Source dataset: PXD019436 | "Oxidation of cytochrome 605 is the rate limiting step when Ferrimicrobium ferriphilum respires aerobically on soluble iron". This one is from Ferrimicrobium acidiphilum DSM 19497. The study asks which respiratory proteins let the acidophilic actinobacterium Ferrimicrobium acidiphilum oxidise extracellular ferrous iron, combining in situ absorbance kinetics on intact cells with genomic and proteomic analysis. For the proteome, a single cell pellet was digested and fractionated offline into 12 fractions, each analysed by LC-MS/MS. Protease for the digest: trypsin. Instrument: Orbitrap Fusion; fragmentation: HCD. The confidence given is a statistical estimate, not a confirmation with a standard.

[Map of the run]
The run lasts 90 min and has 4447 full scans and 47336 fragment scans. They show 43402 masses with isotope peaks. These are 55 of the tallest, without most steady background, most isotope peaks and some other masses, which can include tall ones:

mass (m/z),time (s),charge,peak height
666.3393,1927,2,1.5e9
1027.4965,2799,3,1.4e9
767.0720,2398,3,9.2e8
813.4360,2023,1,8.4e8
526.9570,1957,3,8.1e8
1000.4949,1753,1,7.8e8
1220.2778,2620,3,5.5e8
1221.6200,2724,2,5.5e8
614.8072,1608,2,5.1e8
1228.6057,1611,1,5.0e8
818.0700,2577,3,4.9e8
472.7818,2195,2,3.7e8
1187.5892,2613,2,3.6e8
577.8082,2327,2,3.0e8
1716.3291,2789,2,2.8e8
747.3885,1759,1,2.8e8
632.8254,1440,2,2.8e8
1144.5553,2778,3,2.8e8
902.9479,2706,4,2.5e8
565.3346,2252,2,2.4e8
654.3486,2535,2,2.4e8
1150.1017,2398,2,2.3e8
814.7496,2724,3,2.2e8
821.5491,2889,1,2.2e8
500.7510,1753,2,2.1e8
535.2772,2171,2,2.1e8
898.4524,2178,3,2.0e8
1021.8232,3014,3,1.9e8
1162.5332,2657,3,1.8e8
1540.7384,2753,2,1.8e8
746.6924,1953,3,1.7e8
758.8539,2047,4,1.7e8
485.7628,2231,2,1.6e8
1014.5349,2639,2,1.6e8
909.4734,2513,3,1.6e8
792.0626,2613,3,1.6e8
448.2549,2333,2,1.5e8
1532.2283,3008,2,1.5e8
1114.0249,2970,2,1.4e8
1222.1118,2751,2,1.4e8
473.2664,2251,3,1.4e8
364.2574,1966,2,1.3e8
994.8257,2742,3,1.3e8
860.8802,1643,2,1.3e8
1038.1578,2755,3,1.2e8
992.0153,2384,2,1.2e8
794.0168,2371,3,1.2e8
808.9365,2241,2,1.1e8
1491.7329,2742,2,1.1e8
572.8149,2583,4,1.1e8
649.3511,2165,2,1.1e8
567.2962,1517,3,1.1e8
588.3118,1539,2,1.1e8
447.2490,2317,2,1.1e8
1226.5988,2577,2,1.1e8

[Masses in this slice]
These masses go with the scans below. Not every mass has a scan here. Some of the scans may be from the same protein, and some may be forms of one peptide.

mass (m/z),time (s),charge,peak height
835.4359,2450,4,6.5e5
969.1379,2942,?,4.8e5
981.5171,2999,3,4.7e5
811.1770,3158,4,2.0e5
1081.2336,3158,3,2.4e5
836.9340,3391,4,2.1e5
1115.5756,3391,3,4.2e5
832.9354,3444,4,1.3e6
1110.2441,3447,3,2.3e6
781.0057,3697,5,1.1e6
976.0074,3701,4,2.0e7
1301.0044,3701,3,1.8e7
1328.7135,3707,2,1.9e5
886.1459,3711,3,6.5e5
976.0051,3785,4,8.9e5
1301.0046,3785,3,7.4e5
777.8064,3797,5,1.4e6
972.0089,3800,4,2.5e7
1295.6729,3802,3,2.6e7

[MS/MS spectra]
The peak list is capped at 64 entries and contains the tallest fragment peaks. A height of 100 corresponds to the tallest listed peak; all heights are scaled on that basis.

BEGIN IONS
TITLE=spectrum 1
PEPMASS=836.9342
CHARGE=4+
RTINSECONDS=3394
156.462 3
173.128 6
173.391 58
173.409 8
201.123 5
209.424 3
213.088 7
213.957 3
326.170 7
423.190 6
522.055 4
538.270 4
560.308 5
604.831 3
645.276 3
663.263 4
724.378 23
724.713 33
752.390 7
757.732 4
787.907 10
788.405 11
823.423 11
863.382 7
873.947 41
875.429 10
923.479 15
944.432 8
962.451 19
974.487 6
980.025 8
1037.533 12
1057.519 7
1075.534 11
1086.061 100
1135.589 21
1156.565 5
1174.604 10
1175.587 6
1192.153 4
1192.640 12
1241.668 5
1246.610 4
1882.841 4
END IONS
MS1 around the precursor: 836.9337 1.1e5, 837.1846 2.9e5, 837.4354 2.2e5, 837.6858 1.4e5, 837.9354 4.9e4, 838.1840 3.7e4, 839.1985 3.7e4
Proposed peptide: SIADEVTM(ox)VIVPDLVTAATRPDGTIDLAMWK, 0.90
From: Phage tail sheath protein (FEAC_28460, A0A0D8FR14)
Fragment annotation: a2+ at 173.128 | b2+ at 201.123 | internal PD at 213.088 | internal PDL at 326.170 | y20+++ at 724.378 | y20+++ M+1 at 724.713 | y13++ at 752.390 | y14++ at 787.907 | y14++ M+1 at 788.405 | y15++ at 823.423 | b8+ at 863.382 | y16++ at 873.947 | y17++ at 923.479 | b9-H2O+ at 944.432 | b9+ at 962.451 | y18++ at 980.025 | y19++ at 1037.533 | b10-H2O+ at 1057.519 | b10+ at 1075.534 | y20++ at 1086.061 | y21++ at 1135.589 | b11+ at 1174.604 | y23++ at 1241.668 | y11+ at 1246.610

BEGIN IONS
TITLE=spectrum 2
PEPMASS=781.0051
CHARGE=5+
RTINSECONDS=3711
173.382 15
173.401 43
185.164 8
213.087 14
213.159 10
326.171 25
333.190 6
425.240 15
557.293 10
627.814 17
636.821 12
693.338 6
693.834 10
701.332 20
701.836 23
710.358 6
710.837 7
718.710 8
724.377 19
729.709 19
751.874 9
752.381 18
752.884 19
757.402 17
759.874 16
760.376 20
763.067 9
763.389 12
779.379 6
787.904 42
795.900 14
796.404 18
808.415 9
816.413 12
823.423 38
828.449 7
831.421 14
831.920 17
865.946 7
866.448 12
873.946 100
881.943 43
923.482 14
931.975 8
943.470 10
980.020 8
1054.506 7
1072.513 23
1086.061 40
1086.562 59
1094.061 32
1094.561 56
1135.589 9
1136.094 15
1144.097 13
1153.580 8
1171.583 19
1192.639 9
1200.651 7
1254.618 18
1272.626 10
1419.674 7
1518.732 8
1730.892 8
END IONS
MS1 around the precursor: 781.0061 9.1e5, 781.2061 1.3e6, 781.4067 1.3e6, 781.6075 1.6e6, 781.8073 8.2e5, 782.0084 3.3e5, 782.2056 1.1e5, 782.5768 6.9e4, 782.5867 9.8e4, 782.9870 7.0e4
Relative to scan 1, this peptide measures about 556.28 Da heavier. Recurring here: that scan's y14++, y15++, y16++, y17++, y18++, y20++, y20+++ and y21++. Shifted by that mass: that scan's b2+ to 757.402 (b8+ here), b8+ to 1419.674 (b14+ here), b9+ to 1518.732 (b15+ here), b11+ to 1730.892 (b17+ here).
Proposed peptide: TGIN(deam)GLSIADEVTM(ox)VIVPDLVTAATRPDGTIDLAMWK, 0.90
From: Phage tail sheath protein (FEAC_28460, A0A0D8FR14)
Fragment annotation: internal VI-CO at 185.164 | internal PD at 213.087 | internal VI at 213.159 | internal PDL at 326.171 | y2+ at 333.190 | internal IVPD at 425.240 | b6+ at 557.293 | y12-NH3++ at 693.338 | y12-NH3++ M+1 at 693.834 | y20+++ at 724.377 | y13++ at 752.381 | y13++ M+1 at 752.884 | b8+ at 757.402 | y6+ at 763.389 | y14-NH3++ at 779.379 | y14++ at 787.904 | y15++ at 823.423 | b9+ at 828.449 | y16++ at 873.946 | y17++ at 923.482 | b10+ at 943.470 | y18++ at 980.020 | b11-H2O+ at 1054.506 | b11+ at 1072.513 | y20++ at 1086.061 | y30+++ at 1086.562 | y21++ at 1135.589 | y21++ M+1 at 1136.094 | b12-H2O+ at 1153.580 | b12+ at 1171.583 | b13-H2O+ at 1254.618 | b13+ at 1272.626 | b14+ at 1419.674 | b15+ at 1518.732 | b17+ at 1730.892

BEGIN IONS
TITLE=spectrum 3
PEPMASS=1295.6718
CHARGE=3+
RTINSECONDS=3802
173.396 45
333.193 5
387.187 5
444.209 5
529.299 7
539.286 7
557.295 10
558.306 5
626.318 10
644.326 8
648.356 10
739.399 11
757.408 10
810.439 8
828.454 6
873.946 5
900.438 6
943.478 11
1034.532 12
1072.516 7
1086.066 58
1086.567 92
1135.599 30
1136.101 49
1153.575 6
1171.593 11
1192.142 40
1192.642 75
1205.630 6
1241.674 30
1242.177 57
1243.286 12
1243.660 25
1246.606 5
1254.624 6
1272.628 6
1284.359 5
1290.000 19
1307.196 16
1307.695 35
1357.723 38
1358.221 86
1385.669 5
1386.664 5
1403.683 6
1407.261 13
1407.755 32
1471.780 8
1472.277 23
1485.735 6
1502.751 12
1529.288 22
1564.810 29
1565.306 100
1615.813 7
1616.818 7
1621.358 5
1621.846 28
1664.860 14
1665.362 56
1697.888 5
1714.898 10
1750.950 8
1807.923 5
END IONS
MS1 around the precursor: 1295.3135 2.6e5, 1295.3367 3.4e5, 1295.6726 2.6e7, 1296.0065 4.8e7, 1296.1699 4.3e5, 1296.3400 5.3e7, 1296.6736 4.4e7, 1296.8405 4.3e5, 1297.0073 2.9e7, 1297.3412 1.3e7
Against scan 2, the neutral mass is about 16.00 Da lighter. The peaks in common include scan 2's b10+, b11+, b12+, b13+, y2+, y16++, y20++ and y21++. Shifted by that mass: scan 2's b14+ to 1403.683, b15+ to 1502.751, b17+ to 1714.898.
Proposed peptide: TGIN(deam)GLSIADEVTMVIVPDLVTAATRPDGTIDLAMWK, 0.95
From: Phage tail sheath protein (FEAC_28460, A0A0D8FR14)
Fragment annotation: y2+ at 333.193 | b4+ at 387.187 | b5+ at 444.209 | a6+ at 529.299 | b6-H2O+ at 539.286 | b6+ at 557.295 | b7-H2O+ at 626.318 | b7+ at 644.326 | y5+ at 648.356 | b8-H2O+ at 739.399 | b8+ at 757.408 | b9-H2O+ at 810.439 | b9+ at 828.454 | y16++ at 873.946 | b10+ at 943.478 | y9+ at 1034.532 | b11+ at 1072.516 | y20++ at 1086.066 | y20++ M+1 at 1086.567 | y21++ at 1135.599 | y21++ M+1 at 1136.101 | b12-H2O+ at 1153.575 | b12+ at 1171.593 | y22++ at 1192.142 | y22++ M+1 at 1192.642 | y23++ at 1241.674 | y23++ M+1 at 1242.177 | y11+ at 1246.606 | b13-H2O+ at 1254.624 | b13+ at 1272.628 | precursor-NH3+++ at 1290.000 | y24++ at 1307.196 | y24++ M+1 at 1307.695 | y25++ at 1357.723 | y25++ M+1 at 1358.221 | b14-H2O+ at 1385.669 | b14-NH3+ at 1386.664 | b14+ at 1403.683 | y26++ at 1407.261 | y26++ M+1 at 1407.755 | y27++ at 1471.780 | y27++ M+1 at 1472.277 | b15-NH3+ at 1485.735 | b15+ at 1502.751 | y28++ at 1529.288 | y29++ at 1564.810 | y29++ M+1 at 1565.306 | b16+ at 1615.813 | b16+ M+1 at 1616.818 | y30++ at 1621.358 | y31++ at 1664.860 | b17-NH3+ at 1697.888 | b17+ at 1714.898

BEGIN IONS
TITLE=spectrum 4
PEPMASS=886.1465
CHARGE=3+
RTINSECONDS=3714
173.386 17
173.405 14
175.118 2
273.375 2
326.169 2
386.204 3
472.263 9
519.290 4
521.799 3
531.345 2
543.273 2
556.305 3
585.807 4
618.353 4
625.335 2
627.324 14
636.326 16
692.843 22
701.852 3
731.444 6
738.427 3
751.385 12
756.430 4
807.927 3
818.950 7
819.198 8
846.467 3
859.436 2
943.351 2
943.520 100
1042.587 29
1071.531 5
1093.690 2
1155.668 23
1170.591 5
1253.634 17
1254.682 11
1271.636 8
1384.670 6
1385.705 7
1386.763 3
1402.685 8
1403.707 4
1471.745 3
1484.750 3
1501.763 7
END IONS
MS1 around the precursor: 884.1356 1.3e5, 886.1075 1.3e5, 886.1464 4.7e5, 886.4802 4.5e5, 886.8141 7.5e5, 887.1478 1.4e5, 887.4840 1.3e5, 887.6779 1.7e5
Proposed peptide: TGINGLSIADEVTMVIVPDLVTAATR, 0.99
From: Phage tail sheath protein (FEAC_28460, A0A0D8FR14)
Fragment annotation: y1+ at 175.118 | internal PDL at 326.169 | b4+ at 386.204 | y9++ at 472.263 | y5+ at 519.290 | y10++ at 521.799 | b6+ at 556.305 | y6+ at 618.353 | b7-H2O+ at 625.335 | y7+ at 731.444 | b8-H2O+ at 738.427 | b8+ at 756.430 | y8+ at 846.467 | y9+ at 943.520 | y10+ at 1042.587 | b11+ at 1071.531 | y11+ at 1155.668 | b12+ at 1170.591 | b13-H2O+ at 1253.634 | b13+ at 1271.636 | b14-H2O+ at 1384.670 | b14+ at 1402.685 | b15-NH3+ at 1484.750 | b15+ at 1501.763

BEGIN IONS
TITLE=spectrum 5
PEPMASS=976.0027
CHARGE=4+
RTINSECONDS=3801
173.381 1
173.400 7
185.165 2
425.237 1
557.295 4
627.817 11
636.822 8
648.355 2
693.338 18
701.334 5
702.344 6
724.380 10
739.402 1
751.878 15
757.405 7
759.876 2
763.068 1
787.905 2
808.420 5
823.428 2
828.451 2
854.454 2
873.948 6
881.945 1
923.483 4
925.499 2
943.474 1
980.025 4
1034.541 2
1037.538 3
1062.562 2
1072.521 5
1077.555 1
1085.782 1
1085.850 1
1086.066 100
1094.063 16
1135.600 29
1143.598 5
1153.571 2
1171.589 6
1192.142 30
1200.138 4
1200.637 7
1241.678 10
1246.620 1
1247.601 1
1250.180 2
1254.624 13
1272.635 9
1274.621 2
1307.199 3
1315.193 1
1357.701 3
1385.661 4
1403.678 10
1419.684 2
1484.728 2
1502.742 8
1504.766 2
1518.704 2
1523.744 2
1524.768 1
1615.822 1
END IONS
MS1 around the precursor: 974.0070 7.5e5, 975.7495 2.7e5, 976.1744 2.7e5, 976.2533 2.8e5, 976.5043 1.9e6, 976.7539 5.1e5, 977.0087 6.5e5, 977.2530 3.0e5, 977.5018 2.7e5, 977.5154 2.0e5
Same neutral mass as scan 2, at another charge, but 2 min later. A modification may sit on another residue here, which would move the fragments between the two sites. Shared peaks include that scan's b11+, b12+, b13+, y14++, y15++, y16++, y17++ and y18++.
Proposed peptide: TGIN(deam)GLSIADEVTMVIVP(ox)DLVTAATRPDGTIDLAMWK, 0.95
From: Phage tail sheath protein (FEAC_28460, A0A0D8FR14)
Fragment annotation: b6+ at 557.295 | y5+ at 648.355 | b8-H2O+ at 739.402 | b8+ at 757.405 | y14++ at 787.905 | y15++ at 823.428 | b9+ at 828.451 | y16++ at 873.948 | y17++ at 923.483 | b10+ at 943.474 | y18++ at 980.025 | y9+ at 1034.541 | y19++ at 1037.538 | b11+ at 1072.521 | y20++ at 1094.063 | y21++ at 1143.598 | b12-H2O+ at 1153.571 | b12+ at 1171.589 | y22++ at 1200.138 | y22++ M+1 at 1200.637 | y11+ at 1246.620 | b13-H2O+ at 1254.624 | b13+ at 1272.635 | y24++ at 1315.193 | b14-H2O+ at 1385.661 | b14+ at 1403.678 | b15-H2O+ at 1484.728 | b15+ at 1502.742 | b30-NH3++ at 1504.766 | b16+ at 1615.822

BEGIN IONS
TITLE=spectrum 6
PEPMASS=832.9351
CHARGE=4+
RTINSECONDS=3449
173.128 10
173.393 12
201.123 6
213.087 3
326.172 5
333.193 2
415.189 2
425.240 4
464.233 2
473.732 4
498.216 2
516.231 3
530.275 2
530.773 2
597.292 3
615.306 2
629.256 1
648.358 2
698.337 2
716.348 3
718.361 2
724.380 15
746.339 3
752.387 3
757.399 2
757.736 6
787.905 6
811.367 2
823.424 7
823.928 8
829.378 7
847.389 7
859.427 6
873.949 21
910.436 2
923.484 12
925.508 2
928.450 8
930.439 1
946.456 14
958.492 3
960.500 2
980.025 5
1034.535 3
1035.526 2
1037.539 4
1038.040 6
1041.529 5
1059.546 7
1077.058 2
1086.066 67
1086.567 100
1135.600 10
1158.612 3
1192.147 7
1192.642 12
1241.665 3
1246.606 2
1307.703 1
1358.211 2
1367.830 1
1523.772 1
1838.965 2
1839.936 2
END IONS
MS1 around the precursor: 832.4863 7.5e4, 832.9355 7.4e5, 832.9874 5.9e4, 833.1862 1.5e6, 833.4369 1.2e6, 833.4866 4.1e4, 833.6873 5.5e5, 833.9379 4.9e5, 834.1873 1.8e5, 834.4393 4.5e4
Against scan 1, this peptide measures about 16.00 Da lighter. The peaks in common include scan 1's y16++, y17++, y18++, y19++, y20++, y20+++, y21++ and y23++. Shifted by that mass: that scan's b8+ to 847.389, b9+ to 946.456, b10+ to 1059.546, b11+ to 1158.612.
Proposed peptide: SIADEVTMVIVPDLVTAATRPDGTIDLAMWK, 0.99
From: Phage tail sheath protein (FEAC_28460, A0A0D8FR14)
Fragment annotation: a2+ at 173.128 | b2+ at 201.123 | internal PD at 213.087 | internal PDL at 326.172 | y2+ at 333.193 | internal IVPD at 425.240 | y3+ at 464.233 | b5-H2O+ at 498.216 | b5+ at 516.231 | b6-H2O+ at 597.292 | b6+ at 615.306 | y5+ at 648.358 | b7-H2O+ at 698.337 | b7+ at 716.348 | y20+++ at 724.380 | y13++ at 752.387 | y21+++ at 757.399 | y21+++ M+1 at 757.736 | y14++ at 787.905 | y15++ at 823.424 | y15++ M+1 at 823.928 | b8-H2O+ at 829.378 | b8+ at 847.389 | y16++ at 873.949 | y17++ at 923.484 | b9-H2O+ at 928.450 | b9+ at 946.456 | y18++ at 980.025 | y9+ at 1034.535 | y19++ at 1037.539 | y19++ M+1 at 1038.040 | b10-H2O+ at 1041.529 | b10+ at 1059.546 | y20-H2O++ at 1077.058 | y20++ at 1086.066 | y20++ M+1 at 1086.567 | y21++ at 1135.600 | b11+ at 1158.612 | y22++ at 1192.147 | y22++ M+1 at 1192.642 | y23++ at 1241.665

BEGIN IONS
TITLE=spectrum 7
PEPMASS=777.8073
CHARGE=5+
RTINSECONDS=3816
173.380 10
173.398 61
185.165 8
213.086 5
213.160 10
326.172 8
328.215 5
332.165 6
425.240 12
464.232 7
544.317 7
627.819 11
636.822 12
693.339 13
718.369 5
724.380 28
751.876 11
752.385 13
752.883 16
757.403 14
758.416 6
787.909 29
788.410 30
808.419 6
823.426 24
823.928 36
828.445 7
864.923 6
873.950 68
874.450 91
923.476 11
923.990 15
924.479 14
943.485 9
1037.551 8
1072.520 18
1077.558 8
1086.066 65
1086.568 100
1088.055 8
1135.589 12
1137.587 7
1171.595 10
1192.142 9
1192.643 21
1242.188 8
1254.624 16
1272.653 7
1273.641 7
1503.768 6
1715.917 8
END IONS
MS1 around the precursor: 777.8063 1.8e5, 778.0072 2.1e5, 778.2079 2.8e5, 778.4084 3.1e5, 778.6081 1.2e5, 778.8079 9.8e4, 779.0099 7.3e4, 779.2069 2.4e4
The same neutral mass as scan 3, at another charge and at about the same time. The peaks in common include that scan's b10+, b11+, b12+, b13+, y16++, y20++, y21++ and y22++.
Proposed peptide: TGIN(deam)GLSIADEVTMVIVPDLVTAATRPDGTIDLAMWK, 0.80
From: Phage tail sheath protein (FEAC_28460, A0A0D8FR14), if the peptide is right
Fragment annotation: internal VI-CO at 185.165 | internal PD at 213.086 | internal VI at 213.160 | internal PDL at 326.172 | internal VTM at 332.165 | internal IVPD at 425.240 | y3+ at 464.232 | y12-NH3++ at 693.339 | y20+++ at 724.380 | y13++ at 752.385 | y13++ M+1 at 752.883 | b8+ at 757.403 | y14++ at 787.909 | y14++ M+1 at 788.410 | y15++ at 823.426 | y15++ M+1 at 823.928 | b9+ at 828.445 | y16-H2O++ at 864.923 | y16++ at 873.950 | y16++ M+1 at 874.450 | y17++ at 923.476 | b10+ at 943.485 | y19++ at 1037.551 | b11+ at 1072.520 | y20-NH3++ at 1077.558 | y20++ at 1086.066 | y20++ M+1 at 1086.568 | y21++ at 1135.589 | b12+ at 1171.595 | y22++ at 1192.142 | y22++ M+1 at 1192.643 | b13-H2O+ at 1254.624 | b13+ at 1272.653 | y13+ at 1503.768

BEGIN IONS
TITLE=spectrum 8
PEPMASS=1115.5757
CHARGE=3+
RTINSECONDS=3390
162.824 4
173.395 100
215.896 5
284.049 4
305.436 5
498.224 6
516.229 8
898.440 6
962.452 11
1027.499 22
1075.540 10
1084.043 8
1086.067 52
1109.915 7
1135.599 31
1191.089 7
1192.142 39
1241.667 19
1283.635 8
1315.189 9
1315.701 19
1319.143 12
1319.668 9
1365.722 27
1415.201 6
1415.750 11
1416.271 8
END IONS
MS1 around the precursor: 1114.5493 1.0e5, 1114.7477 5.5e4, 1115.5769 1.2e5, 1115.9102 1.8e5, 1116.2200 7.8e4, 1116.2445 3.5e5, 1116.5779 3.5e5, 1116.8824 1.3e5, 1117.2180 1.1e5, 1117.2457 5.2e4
Same neutral mass as scan 1, in a different charge state and at about the same time. Recurring here: that scan's b9+, b10+, y20++, y21++ and y23++.
Proposed peptide: SIADEVTM(ox)VIVPDLVTAATRPDGTIDLAMWK, 0.60
From: Phage tail sheath protein (FEAC_28460, A0A0D8FR14), if the peptide is right
Fragment annotation: b5-H2O+ at 498.224 | b5+ at 516.229 | b9+ at 962.452 | b10+ at 1075.540 | y20++ at 1086.067 | precursor-NH3+++ at 1109.915 | y21++ at 1135.599 | y22++ at 1192.142 | y23++ at 1241.667 | y24++ at 1315.189 | y24++ M+1 at 1315.701 | y25++ at 1365.722

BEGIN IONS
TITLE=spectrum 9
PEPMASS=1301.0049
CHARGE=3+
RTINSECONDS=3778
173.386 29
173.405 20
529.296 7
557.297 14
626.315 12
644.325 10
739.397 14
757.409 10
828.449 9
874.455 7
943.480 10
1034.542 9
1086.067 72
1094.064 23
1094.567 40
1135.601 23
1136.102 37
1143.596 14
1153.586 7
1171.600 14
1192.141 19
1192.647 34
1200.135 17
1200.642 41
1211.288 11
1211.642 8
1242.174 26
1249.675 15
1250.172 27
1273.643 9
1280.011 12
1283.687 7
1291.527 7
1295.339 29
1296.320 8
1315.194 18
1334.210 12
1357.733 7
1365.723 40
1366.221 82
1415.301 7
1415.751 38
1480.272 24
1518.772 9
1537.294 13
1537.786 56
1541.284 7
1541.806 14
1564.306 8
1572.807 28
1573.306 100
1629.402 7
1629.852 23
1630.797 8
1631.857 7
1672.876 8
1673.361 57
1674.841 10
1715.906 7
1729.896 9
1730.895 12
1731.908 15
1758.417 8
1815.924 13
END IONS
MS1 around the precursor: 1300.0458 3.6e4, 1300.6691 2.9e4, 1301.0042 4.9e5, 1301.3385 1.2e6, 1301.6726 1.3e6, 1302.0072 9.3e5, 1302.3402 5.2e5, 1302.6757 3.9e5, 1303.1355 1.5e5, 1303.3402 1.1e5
Proposed peptide: TGIN(deam)GLSIADEVTM(ox)VIVPDLVTAATRPDGTIDLAMWK, 0.40
From: Phage tail sheath protein (FEAC_28460, A0A0D8FR14), if the peptide is right
Fragment annotation: a6+ at 529.296 | b6+ at 557.297 | b7-H2O+ at 626.315 | b7+ at 644.325 | b8-H2O+ at 739.397 | b8+ at 757.409 | b9+ at 828.449 | b10+ at 943.480 | y9+ at 1034.542 | y20++ at 1086.067 | y21++ at 1135.601 | y21++ M+1 at 1136.102 | a12+ at 1143.596 | b12-H2O+ at 1153.586 | b12+ at 1171.600 | y22++ at 1192.141 | y22++ M+1 at 1192.647 | precursor-NH3+++ at 1295.339 | y24++ at 1315.194 | y25++ at 1365.723 | y25++ M+1 at 1366.221 | y28++ at 1537.294 | y29-NH3++ at 1564.306 | y29++ at 1572.807 | y29++ M+1 at 1573.306 | y31++ at 1672.876 | b17+ at 1730.895 | b17+ M+1 at 1731.908

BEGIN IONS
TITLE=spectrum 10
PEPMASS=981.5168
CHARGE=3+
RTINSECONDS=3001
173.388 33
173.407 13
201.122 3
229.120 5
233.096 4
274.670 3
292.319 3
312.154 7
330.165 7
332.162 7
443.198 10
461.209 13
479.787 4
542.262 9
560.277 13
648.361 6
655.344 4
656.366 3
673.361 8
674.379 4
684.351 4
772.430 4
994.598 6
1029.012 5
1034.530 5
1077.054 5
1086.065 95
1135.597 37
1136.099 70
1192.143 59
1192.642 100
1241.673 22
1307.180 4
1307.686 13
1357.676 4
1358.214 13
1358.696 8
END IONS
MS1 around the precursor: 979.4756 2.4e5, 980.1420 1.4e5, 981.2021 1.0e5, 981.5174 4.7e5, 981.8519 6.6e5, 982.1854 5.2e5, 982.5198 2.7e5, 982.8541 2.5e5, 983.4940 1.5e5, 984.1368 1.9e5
Compared with scan 6, this peptide measures about 386.18 Da lighter. Recurring here: scan 6's y5+, y9+, y20++, y21++, y22++ and y23++. Moved by the same mass: scan 6's b6+ to 229.120 (b2+ here), b7+ to 330.165 (b3+ here), b8+ to 461.209 (b4+ here), b9+ to 560.277 (b5+ here), b10+ to 673.361 (b6+ here).
Proposed peptide: EVTMVIVPDLVTAATRPDGTIDLAMWK, 0.90
From: Phage tail sheath protein (FEAC_28460, A0A0D8FR14)
Fragment annotation: a2+ at 201.122 | b2+ at 229.120 | internal TM at 233.096 | b3-H2O+ at 312.154 | b3+ at 330.165 | b4-H2O+ at 443.198 | b4+ at 461.209 | b5-H2O+ at 542.262 | b5+ at 560.277 | y5+ at 648.361 | b6-H2O+ at 655.344 | b6+ at 673.361 | b7+ at 772.430 | y19-NH3++ at 1029.012 | y9+ at 1034.530 | y20-H2O++ at 1077.054 | y20++ at 1086.065 | y21++ at 1135.597 | y21++ M+1 at 1136.099 | y22++ at 1192.143 | y22++ M+1 at 1192.642 | y23++ at 1241.673 | y24++ at 1307.180 | y24++ M+1 at 1307.686

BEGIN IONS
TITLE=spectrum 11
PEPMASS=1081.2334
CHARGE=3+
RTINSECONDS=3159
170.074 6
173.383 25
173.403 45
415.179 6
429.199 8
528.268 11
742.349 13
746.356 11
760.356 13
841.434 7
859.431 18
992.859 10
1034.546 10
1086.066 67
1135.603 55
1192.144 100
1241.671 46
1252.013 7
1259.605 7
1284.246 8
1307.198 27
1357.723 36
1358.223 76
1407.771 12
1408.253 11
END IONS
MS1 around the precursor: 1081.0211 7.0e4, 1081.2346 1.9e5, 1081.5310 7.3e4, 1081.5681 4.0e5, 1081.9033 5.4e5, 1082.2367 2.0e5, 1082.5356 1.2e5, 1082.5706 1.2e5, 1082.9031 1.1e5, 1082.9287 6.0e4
Relative to scan 6, the neutral mass is about 87.03 Da lighter. The peaks in common include scan 6's y9+, y20++, y21++, y22++ and y23++. Moved by the same mass: that scan's b5+ to 429.199 (b4+ here), b6+ to 528.268 (b5+ here), b8+ to 760.356 (b7+ here), b9+ to 859.431 (b8+ here).
Proposed peptide: IADEVTMVIVPDLVTAATRPDGTIDLAMWK, 0.90
From: Phage tail sheath protein (FEAC_28460, A0A0D8FR14)
Fragment annotation: b4+ at 429.199 | b5+ at 528.268 | b7-H2O+ at 742.349 | y6-NH3+ at 746.356 | b7+ at 760.356 | b8+ at 859.431 | y9+ at 1034.546 | y20++ at 1086.066 | y21++ at 1135.603 | y22++ at 1192.144 | y23++ at 1241.671 | y24++ at 1307.198 | y25++ at 1357.723 | y25++ M+1 at 1358.223

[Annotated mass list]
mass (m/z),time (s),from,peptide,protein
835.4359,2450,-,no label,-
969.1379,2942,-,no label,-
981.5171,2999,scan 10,EVTMVIVPDLVTAATRPDGTIDLAMWK,Phage tail sheath protein (A0A0D8FR14)
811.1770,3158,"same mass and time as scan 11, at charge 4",IADEVTMVIVPDLVTAATRPDGTIDLAMWK,Phage tail sheath protein (A0A0D8FR14)
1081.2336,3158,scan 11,IADEVTMVIVPDLVTAATRPDGTIDLAMWK,Phage tail sheath protein (A0A0D8FR14)
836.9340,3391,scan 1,SIADEVTM(ox)VIVPDLVTAATRPDGTIDLAMWK,Phage tail sheath protein (A0A0D8FR14)
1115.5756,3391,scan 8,SIADEVTM(ox)VIVPDLVTAATRPDGTIDLAMWK (uncertain),"Phage tail sheath protein (A0A0D8FR14), if the peptide is right"
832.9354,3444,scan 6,SIADEVTMVIVPDLVTAATRPDGTIDLAMWK,Phage tail sheath protein (A0A0D8FR14)
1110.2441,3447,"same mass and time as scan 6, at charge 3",SIADEVTMVIVPDLVTAATRPDGTIDLAMWK,Phage tail sheath protein (A0A0D8FR14)
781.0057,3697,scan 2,TGIN(deam)GLSIADEVTM(ox)VIVPDLVTAATRPDGTIDLAMWK,Phage tail sheath protein (A0A0D8FR14)
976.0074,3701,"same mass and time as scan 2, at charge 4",TGIN(deam)GLSIADEVTM(ox)VIVPDLVTAATRPDGTIDLAMWK,Phage tail sheath protein (A0A0D8FR14)
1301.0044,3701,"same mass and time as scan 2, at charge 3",TGIN(deam)GLSIADEVTM(ox)VIVPDLVTAATRPDGTIDLAMWK,Phage tail sheath protein (A0A0D8FR14)
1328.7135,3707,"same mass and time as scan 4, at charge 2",TGINGLSIADEVTMVIVPDLVTAATR,Phage tail sheath protein (A0A0D8FR14)
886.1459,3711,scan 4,TGINGLSIADEVTMVIVPDLVTAATR,Phage tail sheath protein (A0A0D8FR14)
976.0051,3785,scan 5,TGIN(deam)GLSIADEVTMVIVP(ox)DLVTAATRPDGTIDLAMWK,Phage tail sheath protein (A0A0D8FR14)
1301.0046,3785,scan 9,TGIN(deam)GLSIADEVTM(ox)VIVPDLVTAATRPDGTIDLAMWK (only a guess),"Phage tail sheath protein (A0A0D8FR14), if the peptide is right"
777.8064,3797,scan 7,TGIN(deam)GLSIADEVTMVIVPDLVTAATRPDGTIDLAMWK (uncertain),"Phage tail sheath protein (A0A0D8FR14), if the peptide is right"
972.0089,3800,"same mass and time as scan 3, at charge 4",TGIN(deam)GLSIADEVTMVIVPDLVTAATRPDGTIDLAMWK,Phage tail sheath protein (A0A0D8FR14)
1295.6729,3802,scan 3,TGIN(deam)GLSIADEVTMVIVPDLVTAATRPDGTIDLAMWK,Phage tail sheath protein (A0A0D8FR14)

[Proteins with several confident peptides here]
- Scans 1, 2, 3, 4, 5, 6, 10 and 11: 5 peptides of Phage tail sheath protein (FEAC_28460, A0A0D8FR14). These scans cover residues 232-268 of its 521 residues. Scans 7, 8 and 9 may belong here too.